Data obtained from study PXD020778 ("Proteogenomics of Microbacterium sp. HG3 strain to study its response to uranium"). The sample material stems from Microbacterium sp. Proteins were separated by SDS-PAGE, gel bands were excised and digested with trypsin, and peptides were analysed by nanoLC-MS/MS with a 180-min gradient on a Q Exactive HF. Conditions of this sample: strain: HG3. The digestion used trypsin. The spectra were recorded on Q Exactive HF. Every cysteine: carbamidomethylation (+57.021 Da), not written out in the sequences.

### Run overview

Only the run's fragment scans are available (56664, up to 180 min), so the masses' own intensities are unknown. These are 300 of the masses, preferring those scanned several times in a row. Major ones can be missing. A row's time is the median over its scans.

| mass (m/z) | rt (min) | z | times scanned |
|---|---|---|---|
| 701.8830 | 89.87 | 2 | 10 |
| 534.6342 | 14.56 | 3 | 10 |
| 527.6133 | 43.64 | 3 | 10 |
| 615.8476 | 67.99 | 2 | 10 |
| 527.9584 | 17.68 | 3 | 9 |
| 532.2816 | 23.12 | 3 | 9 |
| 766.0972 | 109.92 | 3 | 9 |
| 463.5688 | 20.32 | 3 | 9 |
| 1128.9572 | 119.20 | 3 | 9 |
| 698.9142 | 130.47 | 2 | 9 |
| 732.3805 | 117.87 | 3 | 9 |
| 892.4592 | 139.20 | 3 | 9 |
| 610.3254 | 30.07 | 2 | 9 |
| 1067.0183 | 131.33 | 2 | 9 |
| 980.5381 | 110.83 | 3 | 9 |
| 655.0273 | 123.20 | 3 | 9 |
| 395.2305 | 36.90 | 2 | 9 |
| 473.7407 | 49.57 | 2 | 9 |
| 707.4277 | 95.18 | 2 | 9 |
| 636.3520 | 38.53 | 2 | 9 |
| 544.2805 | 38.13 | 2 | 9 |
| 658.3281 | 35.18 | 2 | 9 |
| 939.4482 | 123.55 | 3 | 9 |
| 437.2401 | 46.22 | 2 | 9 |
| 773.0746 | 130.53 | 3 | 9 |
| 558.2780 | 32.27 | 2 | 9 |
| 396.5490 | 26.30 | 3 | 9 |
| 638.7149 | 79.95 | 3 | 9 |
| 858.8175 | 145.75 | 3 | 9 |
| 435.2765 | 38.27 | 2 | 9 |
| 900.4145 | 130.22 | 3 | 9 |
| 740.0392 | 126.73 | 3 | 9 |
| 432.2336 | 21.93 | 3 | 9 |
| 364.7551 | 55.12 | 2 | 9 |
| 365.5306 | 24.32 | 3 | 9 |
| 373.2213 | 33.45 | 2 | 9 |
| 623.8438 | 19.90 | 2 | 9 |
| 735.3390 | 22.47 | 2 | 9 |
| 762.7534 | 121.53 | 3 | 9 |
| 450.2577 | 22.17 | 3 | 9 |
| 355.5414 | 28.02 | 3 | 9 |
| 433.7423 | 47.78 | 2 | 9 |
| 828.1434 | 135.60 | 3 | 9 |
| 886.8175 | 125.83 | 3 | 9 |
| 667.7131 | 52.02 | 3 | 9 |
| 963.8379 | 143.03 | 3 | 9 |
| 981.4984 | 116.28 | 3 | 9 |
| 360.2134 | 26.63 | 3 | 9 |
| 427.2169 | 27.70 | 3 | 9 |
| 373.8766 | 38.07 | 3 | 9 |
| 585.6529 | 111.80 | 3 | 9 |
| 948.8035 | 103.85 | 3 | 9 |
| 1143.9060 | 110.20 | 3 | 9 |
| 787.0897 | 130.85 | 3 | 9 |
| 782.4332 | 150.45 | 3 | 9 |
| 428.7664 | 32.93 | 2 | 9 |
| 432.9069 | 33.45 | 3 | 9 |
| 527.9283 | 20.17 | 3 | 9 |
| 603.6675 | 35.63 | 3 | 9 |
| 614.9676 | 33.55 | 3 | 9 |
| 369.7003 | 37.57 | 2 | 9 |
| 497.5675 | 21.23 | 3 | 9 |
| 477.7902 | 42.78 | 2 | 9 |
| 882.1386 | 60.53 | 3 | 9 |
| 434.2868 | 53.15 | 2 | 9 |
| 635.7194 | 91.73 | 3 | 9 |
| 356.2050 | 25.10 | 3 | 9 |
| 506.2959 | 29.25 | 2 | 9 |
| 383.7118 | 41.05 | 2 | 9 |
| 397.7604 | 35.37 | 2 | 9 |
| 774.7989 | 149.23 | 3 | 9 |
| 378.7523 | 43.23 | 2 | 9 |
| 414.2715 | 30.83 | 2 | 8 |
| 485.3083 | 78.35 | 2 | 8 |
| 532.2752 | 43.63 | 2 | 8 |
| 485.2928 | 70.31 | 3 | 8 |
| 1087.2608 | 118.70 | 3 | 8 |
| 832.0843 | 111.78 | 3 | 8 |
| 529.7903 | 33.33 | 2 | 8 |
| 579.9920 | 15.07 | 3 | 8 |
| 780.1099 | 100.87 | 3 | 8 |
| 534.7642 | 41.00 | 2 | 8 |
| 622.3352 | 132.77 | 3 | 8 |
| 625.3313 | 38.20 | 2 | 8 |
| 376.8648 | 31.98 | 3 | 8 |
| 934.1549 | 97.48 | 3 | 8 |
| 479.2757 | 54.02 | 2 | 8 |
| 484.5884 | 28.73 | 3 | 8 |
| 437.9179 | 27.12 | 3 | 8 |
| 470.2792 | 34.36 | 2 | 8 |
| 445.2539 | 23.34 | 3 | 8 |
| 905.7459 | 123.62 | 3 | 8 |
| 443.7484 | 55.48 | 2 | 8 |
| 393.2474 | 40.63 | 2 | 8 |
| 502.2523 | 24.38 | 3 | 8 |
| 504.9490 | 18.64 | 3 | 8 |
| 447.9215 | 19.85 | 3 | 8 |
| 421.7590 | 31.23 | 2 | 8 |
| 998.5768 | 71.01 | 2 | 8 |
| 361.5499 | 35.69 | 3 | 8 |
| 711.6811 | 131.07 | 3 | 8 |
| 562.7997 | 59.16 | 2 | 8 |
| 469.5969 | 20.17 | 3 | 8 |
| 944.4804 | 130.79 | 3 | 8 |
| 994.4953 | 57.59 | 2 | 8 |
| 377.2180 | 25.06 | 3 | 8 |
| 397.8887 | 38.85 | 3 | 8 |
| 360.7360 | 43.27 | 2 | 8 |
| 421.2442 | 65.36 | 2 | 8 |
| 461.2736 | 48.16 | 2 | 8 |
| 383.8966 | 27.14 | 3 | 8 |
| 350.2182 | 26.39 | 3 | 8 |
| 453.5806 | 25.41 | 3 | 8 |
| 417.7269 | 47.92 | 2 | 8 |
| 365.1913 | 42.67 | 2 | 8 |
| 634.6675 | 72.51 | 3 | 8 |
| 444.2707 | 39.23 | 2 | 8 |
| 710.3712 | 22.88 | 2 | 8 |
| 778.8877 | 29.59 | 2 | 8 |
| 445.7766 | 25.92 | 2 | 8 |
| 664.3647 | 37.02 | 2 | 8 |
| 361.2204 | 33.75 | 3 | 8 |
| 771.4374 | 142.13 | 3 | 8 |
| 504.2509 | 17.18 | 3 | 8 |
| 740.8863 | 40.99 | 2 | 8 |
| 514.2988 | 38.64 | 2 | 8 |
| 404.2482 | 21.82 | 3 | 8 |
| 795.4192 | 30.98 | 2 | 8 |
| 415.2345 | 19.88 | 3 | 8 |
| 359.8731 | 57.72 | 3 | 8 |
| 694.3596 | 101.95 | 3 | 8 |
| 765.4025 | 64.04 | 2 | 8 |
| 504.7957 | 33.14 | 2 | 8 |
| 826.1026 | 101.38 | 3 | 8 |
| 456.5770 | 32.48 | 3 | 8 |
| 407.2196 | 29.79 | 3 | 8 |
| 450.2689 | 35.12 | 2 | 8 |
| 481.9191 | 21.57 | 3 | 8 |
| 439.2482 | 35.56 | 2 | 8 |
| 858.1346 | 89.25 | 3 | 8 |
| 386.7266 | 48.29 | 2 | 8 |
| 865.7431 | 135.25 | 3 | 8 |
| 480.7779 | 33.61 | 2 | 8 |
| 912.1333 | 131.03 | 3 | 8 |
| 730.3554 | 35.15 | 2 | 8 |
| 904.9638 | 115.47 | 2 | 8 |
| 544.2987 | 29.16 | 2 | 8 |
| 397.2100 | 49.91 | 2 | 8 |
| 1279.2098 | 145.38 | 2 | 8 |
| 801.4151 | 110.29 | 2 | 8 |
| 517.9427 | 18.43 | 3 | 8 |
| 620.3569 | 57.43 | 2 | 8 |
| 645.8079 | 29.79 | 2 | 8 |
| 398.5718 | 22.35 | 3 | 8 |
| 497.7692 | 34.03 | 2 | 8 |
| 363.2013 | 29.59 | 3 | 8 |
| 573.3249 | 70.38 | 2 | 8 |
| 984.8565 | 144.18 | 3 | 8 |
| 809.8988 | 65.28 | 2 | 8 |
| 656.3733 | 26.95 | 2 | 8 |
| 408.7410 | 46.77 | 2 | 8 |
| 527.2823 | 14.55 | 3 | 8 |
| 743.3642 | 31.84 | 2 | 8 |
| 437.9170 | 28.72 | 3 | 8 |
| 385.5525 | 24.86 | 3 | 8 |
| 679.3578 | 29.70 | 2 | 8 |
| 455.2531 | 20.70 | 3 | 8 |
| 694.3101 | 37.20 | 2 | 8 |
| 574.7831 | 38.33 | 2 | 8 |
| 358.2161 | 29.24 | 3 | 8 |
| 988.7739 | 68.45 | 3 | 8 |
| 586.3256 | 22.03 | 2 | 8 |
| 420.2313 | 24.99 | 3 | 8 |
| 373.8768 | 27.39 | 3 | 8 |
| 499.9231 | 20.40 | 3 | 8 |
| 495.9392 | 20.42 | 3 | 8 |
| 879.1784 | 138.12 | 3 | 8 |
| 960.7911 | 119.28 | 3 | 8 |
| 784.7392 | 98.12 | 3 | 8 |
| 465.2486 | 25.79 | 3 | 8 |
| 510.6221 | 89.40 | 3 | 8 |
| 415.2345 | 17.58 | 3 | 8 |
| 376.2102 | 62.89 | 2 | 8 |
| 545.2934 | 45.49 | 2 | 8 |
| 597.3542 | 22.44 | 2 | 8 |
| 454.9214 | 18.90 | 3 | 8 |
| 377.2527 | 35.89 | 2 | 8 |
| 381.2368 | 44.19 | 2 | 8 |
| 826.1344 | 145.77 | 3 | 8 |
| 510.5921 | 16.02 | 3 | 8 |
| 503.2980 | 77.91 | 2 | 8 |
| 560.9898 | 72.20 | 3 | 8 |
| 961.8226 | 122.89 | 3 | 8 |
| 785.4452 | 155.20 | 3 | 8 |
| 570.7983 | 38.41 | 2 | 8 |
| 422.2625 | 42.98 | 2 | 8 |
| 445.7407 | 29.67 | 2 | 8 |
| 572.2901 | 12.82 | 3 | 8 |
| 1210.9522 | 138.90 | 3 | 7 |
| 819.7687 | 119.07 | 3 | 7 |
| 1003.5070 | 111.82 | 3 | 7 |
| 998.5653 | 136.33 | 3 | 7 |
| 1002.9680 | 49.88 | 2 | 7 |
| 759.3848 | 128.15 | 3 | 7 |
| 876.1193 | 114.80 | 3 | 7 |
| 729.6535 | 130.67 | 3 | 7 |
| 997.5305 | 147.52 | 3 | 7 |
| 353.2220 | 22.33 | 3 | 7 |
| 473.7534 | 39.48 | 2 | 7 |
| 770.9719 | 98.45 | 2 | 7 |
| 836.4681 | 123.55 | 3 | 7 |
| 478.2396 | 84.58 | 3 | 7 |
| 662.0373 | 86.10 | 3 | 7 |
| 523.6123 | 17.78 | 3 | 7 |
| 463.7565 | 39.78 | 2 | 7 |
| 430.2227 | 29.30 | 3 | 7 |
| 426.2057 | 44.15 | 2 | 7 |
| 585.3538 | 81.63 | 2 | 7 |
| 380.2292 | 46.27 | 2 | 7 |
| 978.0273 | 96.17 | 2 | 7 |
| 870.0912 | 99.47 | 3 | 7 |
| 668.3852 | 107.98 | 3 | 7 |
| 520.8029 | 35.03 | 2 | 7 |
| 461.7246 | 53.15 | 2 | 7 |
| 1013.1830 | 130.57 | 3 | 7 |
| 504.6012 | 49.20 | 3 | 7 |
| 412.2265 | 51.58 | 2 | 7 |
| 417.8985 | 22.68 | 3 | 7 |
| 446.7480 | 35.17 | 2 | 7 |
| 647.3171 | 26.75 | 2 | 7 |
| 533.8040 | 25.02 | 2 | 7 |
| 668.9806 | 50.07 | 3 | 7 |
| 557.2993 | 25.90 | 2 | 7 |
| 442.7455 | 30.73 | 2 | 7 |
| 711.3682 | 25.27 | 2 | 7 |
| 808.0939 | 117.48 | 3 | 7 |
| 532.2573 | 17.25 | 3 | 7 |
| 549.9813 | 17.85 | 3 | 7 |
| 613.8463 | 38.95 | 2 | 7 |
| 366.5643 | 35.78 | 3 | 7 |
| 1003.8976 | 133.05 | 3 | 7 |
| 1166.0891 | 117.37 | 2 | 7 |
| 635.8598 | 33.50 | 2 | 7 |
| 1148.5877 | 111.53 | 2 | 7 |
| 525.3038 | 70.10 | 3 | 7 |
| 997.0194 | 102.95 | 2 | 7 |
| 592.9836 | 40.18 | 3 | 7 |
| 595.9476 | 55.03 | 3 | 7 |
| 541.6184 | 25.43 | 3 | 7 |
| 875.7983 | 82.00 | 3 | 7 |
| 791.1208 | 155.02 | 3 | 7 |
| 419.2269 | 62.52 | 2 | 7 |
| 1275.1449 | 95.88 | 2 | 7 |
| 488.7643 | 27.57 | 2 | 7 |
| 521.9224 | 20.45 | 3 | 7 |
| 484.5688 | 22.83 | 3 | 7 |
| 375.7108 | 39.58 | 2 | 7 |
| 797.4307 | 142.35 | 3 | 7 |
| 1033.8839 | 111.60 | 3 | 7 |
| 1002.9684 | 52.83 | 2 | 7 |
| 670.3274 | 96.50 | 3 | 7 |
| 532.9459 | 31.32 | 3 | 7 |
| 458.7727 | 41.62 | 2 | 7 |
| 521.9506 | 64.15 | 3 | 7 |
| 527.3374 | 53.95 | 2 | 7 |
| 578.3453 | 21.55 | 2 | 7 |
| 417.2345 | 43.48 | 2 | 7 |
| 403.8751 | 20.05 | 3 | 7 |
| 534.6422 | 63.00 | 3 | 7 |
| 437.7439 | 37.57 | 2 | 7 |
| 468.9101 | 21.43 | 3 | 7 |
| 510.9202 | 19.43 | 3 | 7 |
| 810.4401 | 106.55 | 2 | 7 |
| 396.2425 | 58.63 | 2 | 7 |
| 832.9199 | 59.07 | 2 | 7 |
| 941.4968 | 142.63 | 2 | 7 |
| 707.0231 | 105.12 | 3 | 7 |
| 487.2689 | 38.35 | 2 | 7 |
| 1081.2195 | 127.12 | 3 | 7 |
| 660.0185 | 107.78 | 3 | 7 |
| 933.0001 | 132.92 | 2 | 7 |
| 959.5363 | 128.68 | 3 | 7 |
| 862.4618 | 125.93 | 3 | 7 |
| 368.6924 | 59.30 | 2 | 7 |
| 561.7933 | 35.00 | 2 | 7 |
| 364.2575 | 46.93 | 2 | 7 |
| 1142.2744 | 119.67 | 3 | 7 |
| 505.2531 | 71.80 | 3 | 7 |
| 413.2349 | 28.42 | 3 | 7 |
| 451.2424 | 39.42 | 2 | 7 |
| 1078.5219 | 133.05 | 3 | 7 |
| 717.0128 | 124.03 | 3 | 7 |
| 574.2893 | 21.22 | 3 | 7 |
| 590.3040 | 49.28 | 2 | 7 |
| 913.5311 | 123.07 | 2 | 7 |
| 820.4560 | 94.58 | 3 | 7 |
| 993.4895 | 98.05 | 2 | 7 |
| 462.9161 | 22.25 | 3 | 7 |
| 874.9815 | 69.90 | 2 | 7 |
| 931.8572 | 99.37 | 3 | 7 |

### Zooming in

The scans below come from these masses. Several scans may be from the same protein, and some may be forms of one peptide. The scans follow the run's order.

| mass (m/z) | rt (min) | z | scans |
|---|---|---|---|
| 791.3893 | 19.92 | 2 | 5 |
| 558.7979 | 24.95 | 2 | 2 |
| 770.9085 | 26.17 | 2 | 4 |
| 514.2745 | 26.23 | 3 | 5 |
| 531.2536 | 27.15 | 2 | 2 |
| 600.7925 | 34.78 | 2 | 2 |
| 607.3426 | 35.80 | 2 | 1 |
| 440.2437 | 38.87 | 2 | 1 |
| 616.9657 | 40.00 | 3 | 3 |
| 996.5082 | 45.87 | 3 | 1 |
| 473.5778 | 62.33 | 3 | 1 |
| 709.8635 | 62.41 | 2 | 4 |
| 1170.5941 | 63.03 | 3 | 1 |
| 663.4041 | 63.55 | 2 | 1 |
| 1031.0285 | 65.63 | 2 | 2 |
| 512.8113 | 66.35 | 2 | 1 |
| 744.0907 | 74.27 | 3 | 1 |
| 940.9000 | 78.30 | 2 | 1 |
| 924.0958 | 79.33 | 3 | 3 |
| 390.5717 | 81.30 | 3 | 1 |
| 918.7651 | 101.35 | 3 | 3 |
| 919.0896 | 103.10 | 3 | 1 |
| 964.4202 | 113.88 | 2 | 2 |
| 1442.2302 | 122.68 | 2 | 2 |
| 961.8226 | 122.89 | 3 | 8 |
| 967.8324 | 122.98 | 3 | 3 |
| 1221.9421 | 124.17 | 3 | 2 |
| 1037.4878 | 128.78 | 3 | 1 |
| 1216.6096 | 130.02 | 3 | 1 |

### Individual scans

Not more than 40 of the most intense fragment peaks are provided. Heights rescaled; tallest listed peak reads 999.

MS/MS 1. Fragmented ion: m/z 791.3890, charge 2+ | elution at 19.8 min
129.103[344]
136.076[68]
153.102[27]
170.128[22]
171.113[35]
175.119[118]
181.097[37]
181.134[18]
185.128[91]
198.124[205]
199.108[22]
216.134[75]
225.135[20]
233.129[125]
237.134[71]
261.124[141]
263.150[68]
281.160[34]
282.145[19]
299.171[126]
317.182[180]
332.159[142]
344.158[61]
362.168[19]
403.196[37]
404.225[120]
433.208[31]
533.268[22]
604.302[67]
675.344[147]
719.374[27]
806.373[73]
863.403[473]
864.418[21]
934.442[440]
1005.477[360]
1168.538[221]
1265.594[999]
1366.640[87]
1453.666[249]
Call: KSTPYAAGMAAESAAR (firm)
Fragment assignments:
136.076 → Imm-Y
175.119 → y1
198.124 → b2-H2O
199.108 → b2-NH3
216.134 → b2
233.129 → PY-CO internal
261.124 → PY internal
299.171 → b3-H2O
317.182 → b3
332.159 → PYA internal
344.158 → TPY-H2O internal
362.168 → TPY internal
403.196 → PYAA internal
404.225 → y4
433.208 → TPYA internal
533.268 → y5
604.302 → y6
675.344 → y7
719.374 → b7
806.373 → y8
863.403 → y9
934.442 → y10
1005.477 → y11
1168.538 → y12
1265.594 → b13
1366.640 → y14
1453.666 → y15

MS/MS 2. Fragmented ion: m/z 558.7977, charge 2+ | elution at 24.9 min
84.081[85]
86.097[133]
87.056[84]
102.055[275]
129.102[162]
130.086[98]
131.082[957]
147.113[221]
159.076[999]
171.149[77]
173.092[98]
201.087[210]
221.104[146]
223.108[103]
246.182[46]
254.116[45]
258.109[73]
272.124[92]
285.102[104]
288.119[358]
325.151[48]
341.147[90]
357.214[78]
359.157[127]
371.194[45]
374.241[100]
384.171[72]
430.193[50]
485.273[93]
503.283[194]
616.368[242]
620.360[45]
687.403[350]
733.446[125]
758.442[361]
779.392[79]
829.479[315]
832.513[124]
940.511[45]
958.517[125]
Call: SAEAAAIEQVK (firm)
Fragment assignments:
84.081 → Imm-K-NH3
86.097 → Imm-L/I
102.055 → Imm-E
129.102 → y1-H2O
130.086 → y1-NH3
131.082 → a2
147.113 → y1
159.076 → b2
173.092 → AE-CO internal
201.087 → AE internal
246.182 → y2
254.116 → AEA-H2O internal
258.109 → EQ internal
272.124 → AEA internal
288.119 → b3
341.147 → b4-H2O
357.214 → y3-NH3
359.157 → b4
371.194 → IEQ internal
374.241 → y3
430.193 → b5
485.273 → y4-H2O
503.283 → y4
616.368 → y5
687.403 → y6
758.442 → y7
829.479 → y8
940.511 → y9-H2O
958.517 → y9
Looks chimeric with: M[Oxidation]HVLSVSSLK, charge 2, m/z 558.81; its peaks: b2 285.102, b3 384.171, y6 620.360, y7 733.446, y8 832.513

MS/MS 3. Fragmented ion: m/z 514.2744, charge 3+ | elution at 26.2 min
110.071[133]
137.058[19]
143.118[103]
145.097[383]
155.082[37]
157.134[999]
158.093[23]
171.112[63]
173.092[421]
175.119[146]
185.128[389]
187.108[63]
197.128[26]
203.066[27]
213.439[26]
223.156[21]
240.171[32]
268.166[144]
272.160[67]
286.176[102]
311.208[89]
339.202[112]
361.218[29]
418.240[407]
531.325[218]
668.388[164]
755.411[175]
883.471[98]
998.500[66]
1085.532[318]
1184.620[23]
Call: ALTAVSDQSHIGSVR (firm)
Fragment assignments:
110.071 → Imm-H
143.118 → AV-CO internal
145.097 → TA-CO internal
155.082 → TA-H2O internal
157.134 → a2
158.093 → y1-NH3
171.112 → AV internal
173.092 → TA internal
175.119 → y1
185.128 → b2
187.108 → VS internal
203.066 → SD internal
268.166 → b3-H2O
272.160 → TAV internal
286.176 → b3
339.202 → b4-H2O
361.218 → y3
418.240 → y4
531.325 → y5
668.388 → y6
755.411 → y7
883.471 → y8
998.500 → y9
1085.532 → y10

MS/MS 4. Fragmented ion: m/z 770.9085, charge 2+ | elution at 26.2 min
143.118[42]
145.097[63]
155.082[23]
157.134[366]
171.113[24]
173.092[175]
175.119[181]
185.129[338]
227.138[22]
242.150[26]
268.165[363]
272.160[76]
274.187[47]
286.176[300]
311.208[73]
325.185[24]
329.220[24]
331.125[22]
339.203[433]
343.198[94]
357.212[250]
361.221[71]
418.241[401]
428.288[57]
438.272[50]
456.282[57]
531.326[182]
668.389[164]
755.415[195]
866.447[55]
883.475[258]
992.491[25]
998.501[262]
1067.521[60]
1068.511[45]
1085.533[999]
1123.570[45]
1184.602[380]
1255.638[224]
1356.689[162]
The same neutral mass as scan 3, in a different charge state and at about the same time. Recurring here: that scan's y3, y4, y5, y6, y7, y8, y9 and y10.
Call: ALTAVSDQSHIGSVR (firm)
Fragment assignments:
143.118 → AV-CO internal
145.097 → TA-CO internal
155.082 → TA-H2O internal
157.134 → a2
171.113 → AV internal
173.092 → TA internal
175.119 → y1
185.129 → b2
268.165 → b3-H2O
272.160 → TAV internal
274.187 → y2
286.176 → b3
329.220 → a4
331.125 → SDQ internal
339.203 → b4-H2O
357.212 → b4
361.221 → y3
418.241 → y4
428.288 → a5
438.272 → b5-H2O
456.282 → b5
531.326 → y5
668.389 → y6
755.415 → y7
866.447 → y8-NH3
883.475 → y8
998.501 → y9
1067.521 → y10-H2O
1068.511 → y10-NH3
1085.533 → y10
1123.570 → b11
1184.602 → y11
1255.638 → y12
1356.689 → y13

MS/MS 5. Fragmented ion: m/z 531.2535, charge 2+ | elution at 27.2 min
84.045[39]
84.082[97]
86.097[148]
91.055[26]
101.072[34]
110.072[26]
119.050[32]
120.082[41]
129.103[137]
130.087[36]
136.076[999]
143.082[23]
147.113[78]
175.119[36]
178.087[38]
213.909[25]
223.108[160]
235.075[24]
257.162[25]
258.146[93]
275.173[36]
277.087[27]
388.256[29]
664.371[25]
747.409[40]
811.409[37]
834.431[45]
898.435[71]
Call: YSM[Oxidation]EFIQK (firm)
Fragment assignments:
84.045 → Imm-E-H2O
84.082 → Imm-K-NH3
86.097 → Imm-L/I
101.072 → Imm-Q
120.082 → Imm-F
129.103 → y1-H2O
130.087 → y1-NH3
136.076 → Imm-Y
147.113 → y1
223.108 → a2
235.075 → SM[Oxidation] internal
257.162 → y2-H2O
258.146 → y2-NH3
275.173 → y2
277.087 → M[Oxidation]E internal
388.256 → y3
664.371 → y5
747.409 → y6-CH4SO
811.409 → y6
898.435 → y7

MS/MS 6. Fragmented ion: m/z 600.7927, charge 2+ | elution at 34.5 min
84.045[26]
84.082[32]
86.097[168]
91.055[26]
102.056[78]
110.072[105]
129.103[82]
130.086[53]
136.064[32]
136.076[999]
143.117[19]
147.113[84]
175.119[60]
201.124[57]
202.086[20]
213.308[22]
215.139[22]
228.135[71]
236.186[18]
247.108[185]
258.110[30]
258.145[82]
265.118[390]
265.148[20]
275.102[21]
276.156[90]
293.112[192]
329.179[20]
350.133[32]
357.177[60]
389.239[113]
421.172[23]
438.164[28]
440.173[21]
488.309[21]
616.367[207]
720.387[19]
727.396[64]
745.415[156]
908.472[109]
Call: EYYEGAVIEK (firm)
Fragment assignments:
84.045 → Imm-E-H2O
84.082 → Imm-K-NH3
86.097 → Imm-L/I
102.056 → a1
129.103 → y1-H2O
130.086 → y1-NH3
136.076 → Imm-Y
147.113 → y1
228.135 → GAV internal
258.110 → EGA internal
258.145 → y2-H2O
265.118 → a2
275.102 → b2-H2O
276.156 → y2
293.112 → b2
350.133 → YEG internal
357.177 → EGAV internal
389.239 → y3
421.172 → YEGA internal
438.164 → b3-H2O
488.309 → y4
616.367 → y6
727.396 → y7-H2O
745.415 → y7
908.472 → y8

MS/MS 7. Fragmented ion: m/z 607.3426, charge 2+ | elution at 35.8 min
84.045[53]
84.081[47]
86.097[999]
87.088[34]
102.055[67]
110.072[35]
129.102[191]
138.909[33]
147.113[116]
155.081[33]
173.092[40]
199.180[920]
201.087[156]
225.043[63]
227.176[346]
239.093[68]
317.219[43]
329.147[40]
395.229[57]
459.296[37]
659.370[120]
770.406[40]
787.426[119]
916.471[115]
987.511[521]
Call: LIAEQAEAAGIK (firm)
Fragment assignments:
84.045 → Imm-E-H2O
84.081 → Imm-K-NH3
86.097 → Imm-L/I
102.055 → Imm-E
129.102 → y1-H2O
147.113 → y1
173.092 → AE-CO internal
199.180 → a2
201.087 → AE internal
227.176 → b2
317.219 → y3
329.147 → AEQ internal
459.296 → y5
659.370 → y7
770.406 → y8-NH3
787.426 → y8
916.471 → y9
987.511 → y10

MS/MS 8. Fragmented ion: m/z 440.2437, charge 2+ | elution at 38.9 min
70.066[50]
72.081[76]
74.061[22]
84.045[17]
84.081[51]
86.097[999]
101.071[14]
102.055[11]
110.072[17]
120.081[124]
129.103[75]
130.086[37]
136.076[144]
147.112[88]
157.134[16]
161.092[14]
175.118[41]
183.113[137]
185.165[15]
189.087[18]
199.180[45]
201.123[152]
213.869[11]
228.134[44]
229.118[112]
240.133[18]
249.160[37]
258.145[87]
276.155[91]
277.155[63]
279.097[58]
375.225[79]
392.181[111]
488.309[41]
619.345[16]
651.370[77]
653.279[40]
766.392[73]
Call: LDYLVEK (firm)
Fragment assignments:
72.081 → Imm-V
84.045 → Imm-E-H2O
84.081 → Imm-K-NH3
86.097 → Imm-L/I
102.055 → Imm-E
129.103 → y1-H2O
130.086 → y1-NH3
136.076 → Imm-Y
147.112 → y1
201.123 → a2
229.118 → b2
249.160 → YL-CO internal
258.145 → y2-H2O
276.155 → y2
277.155 → YL internal
279.097 → DY internal
375.225 → y3
392.181 → b3
488.309 → y4
651.370 → y5
766.392 → y6

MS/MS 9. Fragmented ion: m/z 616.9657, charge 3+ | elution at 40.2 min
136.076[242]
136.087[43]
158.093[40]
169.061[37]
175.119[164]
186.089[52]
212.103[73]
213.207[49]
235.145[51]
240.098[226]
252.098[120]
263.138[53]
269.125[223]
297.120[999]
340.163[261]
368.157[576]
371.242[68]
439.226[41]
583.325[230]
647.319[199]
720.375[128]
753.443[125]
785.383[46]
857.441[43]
Call: [Gln->pyro-Glu]-QGAGAVYLNAHHPDIM[Oxidation]R (good)
Fragment assignments:
136.076 → Imm-Y
158.093 → y1-NH3
169.061 → b2
175.119 → y1
186.089 → NA internal
212.103 → a3
235.145 → VY-CO internal
240.098 → b3
263.138 → VY internal
269.125 → a4
297.120 → b4
340.163 → a5
368.157 → b5
371.242 → y3-CH4SO
647.319 → y5
720.375 → y6-CH4SO
857.441 → y7-CH4SO

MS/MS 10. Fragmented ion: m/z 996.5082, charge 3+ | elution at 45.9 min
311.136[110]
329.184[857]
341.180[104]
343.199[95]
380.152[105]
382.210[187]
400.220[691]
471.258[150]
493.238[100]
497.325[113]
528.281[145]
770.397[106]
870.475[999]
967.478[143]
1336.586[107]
Call: SLQAAGLEVGSIQDVTPQAHN[Deamidated]GCRPPKR (good)
Fragment assignments:
329.184 → b3
382.210 → b4-H2O
400.220 → b4
471.258 → b5
497.325 → y4
528.281 → b6
770.397 → b8
870.475 → y7

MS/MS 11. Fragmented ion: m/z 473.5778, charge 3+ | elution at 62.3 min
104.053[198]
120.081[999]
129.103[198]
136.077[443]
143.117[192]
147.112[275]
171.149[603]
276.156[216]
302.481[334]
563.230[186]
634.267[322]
Call: VVMTALGLADGDEK (good)
Fragment assignments:
104.053 → Imm-M
129.103 → y1-H2O
147.112 → y1
171.149 → a2
276.156 → y2
563.230 → y5
634.267 → y6

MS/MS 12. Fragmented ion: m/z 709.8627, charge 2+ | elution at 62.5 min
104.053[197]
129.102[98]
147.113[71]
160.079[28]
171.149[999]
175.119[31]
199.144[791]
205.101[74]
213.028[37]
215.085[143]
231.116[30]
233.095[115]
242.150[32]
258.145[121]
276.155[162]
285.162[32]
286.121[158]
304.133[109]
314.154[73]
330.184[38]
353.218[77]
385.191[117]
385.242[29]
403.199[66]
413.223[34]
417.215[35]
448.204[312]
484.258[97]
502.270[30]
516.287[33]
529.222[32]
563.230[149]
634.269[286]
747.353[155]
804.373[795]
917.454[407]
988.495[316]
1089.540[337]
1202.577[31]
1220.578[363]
The same neutral mass as scan 11, in a different charge state and at about the same time. Shared peaks include that scan's y1, y2, y5 and y6.
Call: VVMTALGLADGDEK (firm)
Fragment assignments:
104.053 → Imm-M
129.102 → y1-H2O
147.113 → y1
171.149 → a2
199.144 → b2
205.101 → MT-CO internal
215.085 → MT-H2O internal
231.116 → VM internal
233.095 → MT internal
242.150 → ALG internal
258.145 → y2-H2O
276.155 → y2
286.121 → MTA-H2O internal
304.133 → MTA internal
330.184 → b3
403.199 → VMTA internal
413.223 → b4-H2O
417.215 → MTAL internal
448.204 → y4
484.258 → b5-H2O
502.270 → b5
563.230 → y5
634.269 → y6
747.353 → y7
804.373 → y8
917.454 → y9
988.495 → y10
1089.540 → y11
1202.577 → y12-H2O
1220.578 → y12

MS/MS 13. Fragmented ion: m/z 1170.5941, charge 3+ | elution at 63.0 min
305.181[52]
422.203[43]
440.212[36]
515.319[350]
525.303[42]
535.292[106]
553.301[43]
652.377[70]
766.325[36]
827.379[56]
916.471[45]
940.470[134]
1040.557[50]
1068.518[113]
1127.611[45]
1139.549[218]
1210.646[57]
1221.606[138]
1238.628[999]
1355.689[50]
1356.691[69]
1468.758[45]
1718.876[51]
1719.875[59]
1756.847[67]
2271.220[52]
Call: HGIYNQNLQAVPPTGSISYINNSTSSIHPIASK with an M+1 precursor (tentative) or HGIYNQNLQAVPPTGSISYINN[Deamidated]STSSIHPIASK (speculative) or HGIYNQNLQAVPPTGSISYIN[Deamidated]NSTSSIHPIASK (speculative)
Fragment assignments for the leading candidate:
305.181 → y3
440.212 → PPTGS internal
515.319 → y5
553.301 → PPTGSI internal
652.377 → y6
827.379 → b7
916.471 → y17^2+
940.470 → b8
1040.557 → y10
1068.518 → b9
1127.611 → y11
1139.549 → b10
1221.606 → b11-NH3
1238.628 → b11
1355.689 → y13
1356.691 → y13 isotope
1468.758 → y14
1718.876 → y16
1719.875 → y16 isotope

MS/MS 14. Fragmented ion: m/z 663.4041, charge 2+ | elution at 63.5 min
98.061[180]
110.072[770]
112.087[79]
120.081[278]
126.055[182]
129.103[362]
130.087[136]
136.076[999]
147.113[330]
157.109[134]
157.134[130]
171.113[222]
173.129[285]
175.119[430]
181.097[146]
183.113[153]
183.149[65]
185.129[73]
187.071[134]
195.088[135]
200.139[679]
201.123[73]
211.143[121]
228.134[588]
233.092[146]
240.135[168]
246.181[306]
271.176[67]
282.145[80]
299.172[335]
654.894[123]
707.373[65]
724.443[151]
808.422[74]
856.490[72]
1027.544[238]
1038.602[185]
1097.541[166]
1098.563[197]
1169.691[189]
Call: RGGGVALLLSNIR (good)
Fragment assignments:
112.087 → Imm-R-NH3
157.109 → y1-H2O
175.119 → y1
271.176 → y2-NH3
654.894 → prec-NH3^2+
724.443 → b8
1038.602 → b11
1169.691 → y12

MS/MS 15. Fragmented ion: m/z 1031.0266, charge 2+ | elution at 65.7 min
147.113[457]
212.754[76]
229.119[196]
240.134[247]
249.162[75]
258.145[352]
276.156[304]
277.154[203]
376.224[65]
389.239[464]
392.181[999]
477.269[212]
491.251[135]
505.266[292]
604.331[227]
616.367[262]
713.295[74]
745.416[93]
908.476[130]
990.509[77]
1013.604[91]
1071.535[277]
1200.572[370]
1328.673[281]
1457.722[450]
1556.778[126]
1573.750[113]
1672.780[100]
Relative to scan 6, this peptide measures about 860.47 Da heavier. Shared peaks include that scan's y1, y2, y3, y6, y7 and y8.
Call: LDYLVEKEYYEGAVIEK (firm)
Fragment assignments:
147.113 → y1
229.119 → b2
249.162 → YL-CO internal
258.145 → y2-H2O
276.156 → y2
277.154 → YL internal
376.224 → YLV internal
389.239 → y3
392.181 → b3
477.269 → a4
491.251 → DYLV internal
505.266 → b4
604.331 → b5
616.367 → y6
745.416 → y7
908.476 → y8
990.509 → b8
1071.535 → y9
1200.572 → y10
1328.673 → y11
1457.722 → y12
1556.778 → y13
1573.750 → b13
1672.780 → b14

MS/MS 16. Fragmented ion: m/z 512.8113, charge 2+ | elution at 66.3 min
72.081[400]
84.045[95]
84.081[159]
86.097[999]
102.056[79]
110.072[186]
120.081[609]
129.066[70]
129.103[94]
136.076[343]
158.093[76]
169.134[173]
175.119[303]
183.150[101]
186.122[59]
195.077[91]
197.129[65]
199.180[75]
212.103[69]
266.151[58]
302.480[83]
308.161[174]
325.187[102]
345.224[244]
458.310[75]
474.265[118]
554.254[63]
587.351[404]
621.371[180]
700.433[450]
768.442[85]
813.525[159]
Call: NPLILEGLR (firm)
Fragment assignments:
84.045 → Imm-E-H2O
86.097 → Imm-L/I
102.056 → Imm-E
158.093 → y1-NH3
175.119 → y1
195.077 → b2-NH3
212.103 → b2
308.161 → b3-NH3
325.187 → b3
345.224 → y3
474.265 → y4
587.351 → y5
700.433 → y6
813.525 → y7

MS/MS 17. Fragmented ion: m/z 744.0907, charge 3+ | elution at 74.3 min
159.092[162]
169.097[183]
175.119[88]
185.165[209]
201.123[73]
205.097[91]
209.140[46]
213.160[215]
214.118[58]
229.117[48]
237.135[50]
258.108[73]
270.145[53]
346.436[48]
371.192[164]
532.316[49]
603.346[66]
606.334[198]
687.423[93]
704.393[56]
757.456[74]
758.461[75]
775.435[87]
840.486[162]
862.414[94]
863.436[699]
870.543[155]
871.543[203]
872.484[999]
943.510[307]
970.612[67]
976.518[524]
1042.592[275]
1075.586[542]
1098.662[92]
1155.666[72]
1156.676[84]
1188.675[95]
Call: HVALGQAADLVIVAPATANSIAK (firm)
Fragment assignments:
169.097 → AP internal
185.165 → LV-CO internal
201.123 → y2-NH3
209.140 → a2
213.160 → LV internal
229.117 → DL internal
237.135 → b2
258.108 → AAD internal
270.145 → PAT internal
371.192 → AADL internal
532.316 → y5
603.346 → y6
606.334 → b6
704.393 → y7
775.435 → y8
863.436 → b9
872.484 → y9
943.510 → y10
976.518 → b10
1042.592 → y11
1075.586 → b11
1155.666 → y12
1156.676 → y12 isotope
1188.675 → b12

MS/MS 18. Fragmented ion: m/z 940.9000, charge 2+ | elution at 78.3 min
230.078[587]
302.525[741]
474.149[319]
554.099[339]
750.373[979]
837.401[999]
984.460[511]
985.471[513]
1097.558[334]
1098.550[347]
Call: NDEDM[Oxidation]YLFSPYDVEK (good)
Fragment assignments:
230.078 → b2
474.149 → b4
750.373 → y6
837.401 → y7
1097.558 → y9

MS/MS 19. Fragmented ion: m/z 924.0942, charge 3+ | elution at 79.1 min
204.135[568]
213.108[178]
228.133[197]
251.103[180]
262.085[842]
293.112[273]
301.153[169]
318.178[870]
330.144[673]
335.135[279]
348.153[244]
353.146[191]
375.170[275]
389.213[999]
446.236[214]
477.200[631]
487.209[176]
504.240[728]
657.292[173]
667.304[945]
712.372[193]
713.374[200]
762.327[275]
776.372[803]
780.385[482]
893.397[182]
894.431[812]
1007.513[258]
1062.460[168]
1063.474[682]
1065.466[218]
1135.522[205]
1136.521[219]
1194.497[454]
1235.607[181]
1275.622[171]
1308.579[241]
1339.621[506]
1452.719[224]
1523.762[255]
Call: ANPSYEGLDYHALNAM[Oxidation]LNLYDANGK (good)
Fragment assignments:
204.135 → y2
228.133 → LN internal
251.103 → SY internal
293.112 → YE internal
301.153 → y3-NH3
318.178 → y3
330.144 → PSY-H2O internal
348.153 → PSY internal
353.146 → b4-NH3
375.170 → M[Oxidation]LN internal
389.213 → y4
477.200 → PSYE internal
487.209 → y5-NH3
504.240 → y5
667.304 → y6
780.385 → y7
894.431 → y8
1007.513 → y9
1339.621 → y12
1452.719 → y13
1523.762 → y14

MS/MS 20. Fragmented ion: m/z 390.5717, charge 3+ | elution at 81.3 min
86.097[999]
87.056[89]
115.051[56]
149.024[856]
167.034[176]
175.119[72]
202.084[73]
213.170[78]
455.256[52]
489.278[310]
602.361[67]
Call: GGGVALLLSNIR (good)
Fragment assignments:
86.097 → Imm-L/I
87.056 → a2
115.051 → b2
175.119 → y1
202.084 → SN internal
455.256 → b6
489.278 → y4
602.361 → y5

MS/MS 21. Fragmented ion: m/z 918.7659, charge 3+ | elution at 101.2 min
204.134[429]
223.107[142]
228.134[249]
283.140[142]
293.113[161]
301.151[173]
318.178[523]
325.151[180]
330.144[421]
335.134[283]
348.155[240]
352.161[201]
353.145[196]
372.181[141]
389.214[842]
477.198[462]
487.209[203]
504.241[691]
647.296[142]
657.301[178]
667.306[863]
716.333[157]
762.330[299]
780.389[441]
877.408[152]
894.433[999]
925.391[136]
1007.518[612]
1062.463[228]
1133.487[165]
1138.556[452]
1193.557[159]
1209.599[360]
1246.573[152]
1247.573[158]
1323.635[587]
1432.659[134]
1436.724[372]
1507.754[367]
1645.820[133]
Against scan 19, this peptide measures about 15.98 Da lighter. Recurring here: scan 19's y2, y3, y4, y5, y6, y7, y8 and y9. Moved by the same mass: that scan's y12 to 1323.635, y13 to 1436.724, y14 to 1507.754.
Call: ANPSYEGLDYHALNAMLNLYDANGK (firm)
Fragment assignments:
204.134 → y2
228.134 → LN internal
283.140 → b3
293.113 → YE internal
301.151 → y3-NH3
318.178 → y3
325.151 → y6-H2O^2+
330.144 → PSY-H2O internal
348.155 → PSY internal
352.161 → b4-H2O
353.145 → b4-NH3
389.214 → y4
477.198 → PSYE internal
504.241 → y5
667.306 → y6
716.333 → b13^2+
780.389 → y7
877.408 → y8-NH3
894.433 → y8
1007.518 → y9
1138.556 → y10
1209.599 → y11
1323.635 → y12
1436.724 → y13
1507.754 → y14

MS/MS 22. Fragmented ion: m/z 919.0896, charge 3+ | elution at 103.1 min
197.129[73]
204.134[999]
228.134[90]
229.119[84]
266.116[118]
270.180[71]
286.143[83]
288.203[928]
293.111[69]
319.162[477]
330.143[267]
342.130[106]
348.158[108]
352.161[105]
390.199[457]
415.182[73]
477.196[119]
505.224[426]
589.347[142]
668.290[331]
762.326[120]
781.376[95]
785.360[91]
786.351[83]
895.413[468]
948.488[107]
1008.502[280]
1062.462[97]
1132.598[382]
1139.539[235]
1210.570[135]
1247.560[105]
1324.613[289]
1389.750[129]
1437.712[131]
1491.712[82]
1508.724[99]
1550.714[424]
Call: ANPSYEGLDYHALNAMLNLYDADGK (good)
Fragment assignments:
204.134 → y2
228.134 → LN internal
229.119 → LD internal
266.116 → b3-NH3
293.111 → YE internal
319.162 → y3
330.143 → PSY-H2O internal
348.158 → PSY internal
352.161 → b4-H2O
390.199 → y4
415.182 → EGLD internal
477.196 → PSYE internal
505.224 → y5
668.290 → y6
781.376 → y7
895.413 → y8
1008.502 → y9
1139.539 → y10
1210.570 → y11
1324.613 → y12
1437.712 → y13
1491.712 → y14-NH3
1508.724 → y14

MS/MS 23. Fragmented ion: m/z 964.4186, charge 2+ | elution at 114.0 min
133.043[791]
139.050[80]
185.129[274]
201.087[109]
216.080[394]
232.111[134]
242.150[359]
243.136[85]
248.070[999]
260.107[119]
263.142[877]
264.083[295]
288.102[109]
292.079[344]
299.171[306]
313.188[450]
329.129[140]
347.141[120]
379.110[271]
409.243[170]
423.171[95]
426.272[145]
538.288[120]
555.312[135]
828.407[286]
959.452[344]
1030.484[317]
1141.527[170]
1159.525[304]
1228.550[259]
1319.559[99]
Call: QLALEGTDMAECVSCML (firm)
Fragment assignments:
133.043 → Imm-C(cam)
185.129 → LA internal
201.087 → AE internal
232.111 → CV-CO internal
242.150 → b2
243.136 → LE internal
248.070 → SC internal
260.107 → CV internal
263.142 → y2
264.083 → CM-CO internal
292.079 → CM internal
313.188 → b3
379.110 → SCM internal
409.243 → b4-NH3
423.171 → y3
426.272 → b4
538.288 → b5-NH3
555.312 → b5
828.407 → b8
959.452 → b9
1030.484 → b10
1141.527 → b11-H2O
1159.525 → b11
1319.559 → b12

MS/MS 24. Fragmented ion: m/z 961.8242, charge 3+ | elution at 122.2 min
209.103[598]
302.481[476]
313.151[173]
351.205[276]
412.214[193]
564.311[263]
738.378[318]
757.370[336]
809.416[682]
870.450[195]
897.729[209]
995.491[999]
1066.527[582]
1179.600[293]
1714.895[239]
Call: STFNNTIVSITDPSGAVIAWASSGGVGFK (good)
Fragment assignments:
313.151 → PSGA internal
351.205 → y3
564.311 → y6
738.378 → y8
809.416 → y9
995.491 → y10
1066.527 → y11
1179.600 → y12

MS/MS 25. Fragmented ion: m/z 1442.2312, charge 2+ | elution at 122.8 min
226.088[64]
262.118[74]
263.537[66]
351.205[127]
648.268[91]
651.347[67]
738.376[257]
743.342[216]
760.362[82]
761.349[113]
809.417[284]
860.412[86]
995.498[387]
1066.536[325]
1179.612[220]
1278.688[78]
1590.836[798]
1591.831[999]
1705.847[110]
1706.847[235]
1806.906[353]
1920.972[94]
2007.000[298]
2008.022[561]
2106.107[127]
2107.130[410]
Same neutral mass as scan 24, in a different charge state. Recurring here: that scan's y3, y8, y9, y10, y11 and y12.
Call: STFNNTIVSITDPSGAVIAWASSGGVGFK (good)
Fragment assignments:
262.118 → FN internal
351.205 → y3
648.268 → b6-NH3
651.347 → y7
738.376 → y8
760.362 → b7-H2O
761.349 → b7-NH3
809.417 → y9
860.412 → b8-NH3
995.498 → y10
1066.536 → y11
1179.612 → y12
1278.688 → y13
1590.836 → y17
1591.831 → y17 isotope
1705.847 → y18
1806.906 → y19
2007.000 → y21
2106.107 → y22

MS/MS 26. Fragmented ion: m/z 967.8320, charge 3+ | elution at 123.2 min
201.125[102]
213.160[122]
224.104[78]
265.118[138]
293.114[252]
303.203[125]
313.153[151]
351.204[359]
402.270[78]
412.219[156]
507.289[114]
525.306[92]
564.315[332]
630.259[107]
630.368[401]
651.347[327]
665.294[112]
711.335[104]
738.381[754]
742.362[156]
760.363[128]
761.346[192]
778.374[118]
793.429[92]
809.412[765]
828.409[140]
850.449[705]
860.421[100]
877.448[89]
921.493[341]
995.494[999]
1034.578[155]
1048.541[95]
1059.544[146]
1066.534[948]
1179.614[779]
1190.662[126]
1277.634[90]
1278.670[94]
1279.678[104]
Call: STFNNTIVSITDPSGAVISWASSGGVGFK with an M+2 precursor (good)
Fragment assignments:
201.125 → SI internal
213.160 → IV internal
313.153 → PSGA internal
351.204 → y3
412.219 → PSGAV internal
507.289 → y5
525.306 → PSGAVI internal
564.315 → y6
651.347 → y7
665.294 → b6
738.381 → y8
760.363 → b7-H2O
761.346 → b7-NH3
778.374 → b7
809.412 → y9
860.421 → b8-NH3
877.448 → b8
995.494 → y10
1059.544 → b10-H2O
1277.634 → y13-NH3

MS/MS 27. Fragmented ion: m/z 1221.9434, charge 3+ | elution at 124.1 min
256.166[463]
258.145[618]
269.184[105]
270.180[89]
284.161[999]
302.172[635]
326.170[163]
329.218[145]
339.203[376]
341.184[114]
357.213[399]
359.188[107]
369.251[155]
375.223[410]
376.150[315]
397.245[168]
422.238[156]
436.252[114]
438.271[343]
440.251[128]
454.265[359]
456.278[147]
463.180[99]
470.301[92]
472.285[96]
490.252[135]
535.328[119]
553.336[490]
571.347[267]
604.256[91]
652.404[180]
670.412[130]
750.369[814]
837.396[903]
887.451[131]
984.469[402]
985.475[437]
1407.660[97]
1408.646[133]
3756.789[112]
Call: TLSLGVVVPDITFELAKNDEDM[Oxidation]YLFSPYDVEK (good)
Fragment assignments:
256.166 → GVV internal
258.145 → y2-H2O
270.180 → LGV internal
284.161 → b3-H2O
302.172 → b3
326.170 → PDI internal
357.213 → y3-H2O
369.251 → LGVV internal
375.223 → y3
376.150 → PYD internal
397.245 → b4-H2O
454.265 → b5-H2O
463.180 → SPYD internal
472.285 → b5
490.252 → y4
553.336 → b6-H2O
571.347 → b6
652.404 → b7-H2O
670.412 → b7
750.369 → y6
837.396 → y7
984.469 → y8
985.475 → y8 isotope
1407.660 → y11

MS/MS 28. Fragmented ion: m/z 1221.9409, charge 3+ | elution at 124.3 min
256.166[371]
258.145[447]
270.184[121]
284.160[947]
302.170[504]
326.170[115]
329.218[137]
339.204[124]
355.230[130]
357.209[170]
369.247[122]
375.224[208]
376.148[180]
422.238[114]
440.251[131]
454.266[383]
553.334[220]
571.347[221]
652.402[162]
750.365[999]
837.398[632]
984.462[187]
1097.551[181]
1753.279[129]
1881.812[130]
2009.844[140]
The same precursor as scan 27 and at about the same time. The peaks in common include that scan's b3, b6, y3, y6, y7 and y8.
Call: TLSLGVVVPDITFELAKNDEDM[Oxidation]YLFSPYDVEK (tentative)
Fragment assignments:
256.166 → GVV internal
258.145 → y2-H2O
284.160 → b3-H2O
302.170 → b3
326.170 → PDI internal
357.209 → y3-H2O
369.247 → LGVV internal
375.224 → y3
376.148 → PYD internal
454.266 → b5-H2O
553.334 → b6-H2O
571.347 → b6
652.402 → b7-H2O
750.365 → y6
837.398 → y7
984.462 → y8
1097.551 → y9

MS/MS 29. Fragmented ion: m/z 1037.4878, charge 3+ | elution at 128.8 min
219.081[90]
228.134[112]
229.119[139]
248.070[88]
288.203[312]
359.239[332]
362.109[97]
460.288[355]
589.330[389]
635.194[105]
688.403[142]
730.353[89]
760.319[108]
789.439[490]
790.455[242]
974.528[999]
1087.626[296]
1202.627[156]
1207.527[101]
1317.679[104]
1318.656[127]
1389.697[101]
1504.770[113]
Call: DISCNLGSMNIALSMDADDLGQTVETAIR (good)
Fragment assignments:
219.081 → SM internal
228.134 → NL internal
229.119 → b2
248.070 → SC internal
288.203 → y2
359.239 → y3
460.288 → y4
589.330 → y5
688.403 → y6
760.319 → b7
789.439 → y7
974.528 → y9
1087.626 → y10
1202.627 → y11
1317.679 → y12

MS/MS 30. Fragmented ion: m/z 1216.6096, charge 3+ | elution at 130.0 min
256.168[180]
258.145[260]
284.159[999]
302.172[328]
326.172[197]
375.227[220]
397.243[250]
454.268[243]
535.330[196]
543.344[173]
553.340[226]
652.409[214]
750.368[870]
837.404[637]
Against scan 27, the neutral mass is about 16.00 Da lighter. Recurring here: scan 27's b3, y3, y6 and y7.
Call: TLSLGVVVPDITFELAKNDEDMYLFSPYDVEK (tentative)
Fragment assignments:
256.168 → GVV internal
258.145 → y2-H2O
284.159 → b3-H2O
302.172 → b3
326.172 → PDI internal
375.227 → y3
397.243 → b4-H2O
454.268 → b5-H2O
553.340 → b6-H2O
652.409 → b7-H2O
750.368 → y6
837.404 → y7

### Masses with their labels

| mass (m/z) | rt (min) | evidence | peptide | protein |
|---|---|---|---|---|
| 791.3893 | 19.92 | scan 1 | KSTPYAAGMAAESAAR | rpsK |
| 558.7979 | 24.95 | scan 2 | SAEAAAIEQVK | - |
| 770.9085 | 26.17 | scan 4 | ALTAVSDQSHIGSVR | nrdE |
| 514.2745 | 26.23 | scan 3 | ALTAVSDQSHIGSVR | nrdE |
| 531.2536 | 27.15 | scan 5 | YSM[Oxidation]EFIQK | nrdE |
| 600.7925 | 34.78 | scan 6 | EYYEGAVIEK | nrdE |
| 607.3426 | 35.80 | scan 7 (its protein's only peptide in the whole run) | LIAEQAEAAGIK | ABC transporter substrate-binding protein (A0ACD4B389) (rests on one peptide) |
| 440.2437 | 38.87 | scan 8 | LDYLVEK | nrdE |
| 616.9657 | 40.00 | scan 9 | [Gln->pyro-Glu]-QGAGAVYLNAHHPDIM[Oxidation]R | nrdE |
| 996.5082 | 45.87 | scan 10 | SLQAAGLEVGSIQDVTPQAHN[Deamidated]GCRPPKR | rpsK |
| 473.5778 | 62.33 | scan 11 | VVMTALGLADGDEK | nrdE |
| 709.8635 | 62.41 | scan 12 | VVMTALGLADGDEK | nrdE |
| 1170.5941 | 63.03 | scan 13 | HGIYNQNLQAVPPTGSISYINNSTSSIHPIASK with an M+1 precursor (only a guess) | nrdE, if the peptide is right |
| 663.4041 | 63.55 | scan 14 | RGGGVALLLSNIR | nrdE |
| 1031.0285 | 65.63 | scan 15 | LDYLVEKEYYEGAVIEK | nrdE |
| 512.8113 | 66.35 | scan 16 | NPLILEGLR | - |
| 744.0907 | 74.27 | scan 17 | HVALGQAADLVIVAPATANSIAK | - |
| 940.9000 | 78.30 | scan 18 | NDEDM[Oxidation]YLFSPYDVEK | nrdE |
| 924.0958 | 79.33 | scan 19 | ANPSYEGLDYHALNAM[Oxidation]LNLYDANGK | nrdE |
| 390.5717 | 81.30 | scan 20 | GGGVALLLSNIR | nrdE |
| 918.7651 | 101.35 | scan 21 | ANPSYEGLDYHALNAMLNLYDANGK | nrdE |
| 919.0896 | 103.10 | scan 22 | ANPSYEGLDYHALNAMLNLYDADGK | nrdE (or a close relative) |
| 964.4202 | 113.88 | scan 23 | QLALEGTDMAECVSCML | nrdE |
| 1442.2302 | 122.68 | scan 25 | STFNNTIVSITDPSGAVIAWASSGGVGFK | rpsK |
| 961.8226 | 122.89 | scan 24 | STFNNTIVSITDPSGAVIAWASSGGVGFK | rpsK |
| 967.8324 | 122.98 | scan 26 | STFNNTIVSITDPSGAVISWASSGGVGFK with an M+2 precursor | a variant or close relative of rpsK |
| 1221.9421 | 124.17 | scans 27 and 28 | TLSLGVVVPDITFELAKNDEDM[Oxidation]YLFSPYDVEK | nrdE |
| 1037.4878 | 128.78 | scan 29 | DISCNLGSMNIALSMDADDLGQTVETAIR | nrdE |
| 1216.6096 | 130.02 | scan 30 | TLSLGVVVPDITFELAKNDEDMYLFSPYDVEK (uncertain) | nrdE, if the peptide is right |

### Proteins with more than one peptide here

- Scans 1, 10, 24, 25 and 26: 4 peptides of 30S ribosomal protein S11 (rpsK, A0ACD4B3U1, Microbacterium maritypicum) or of its close relatives.
- Scans 3, 4, 5, 6, 8, 9, 11, 12, 14, 15, 18, 19, 20, 21, 22, 23, 27 and 29: 15 peptides of Ribonucleoside-diphosphate reductase (nrdE, A0AAJ5VEI5, Microbacterium maritypicum). These scans cover residues 9-33, 65-89, 132-145, 205-217, 254-270, 287-318, 414-457 and 698-714 of its 714 residues. 1 of the peptides could also come from a close relative. Scans 13, 28 and 30 may belong here too.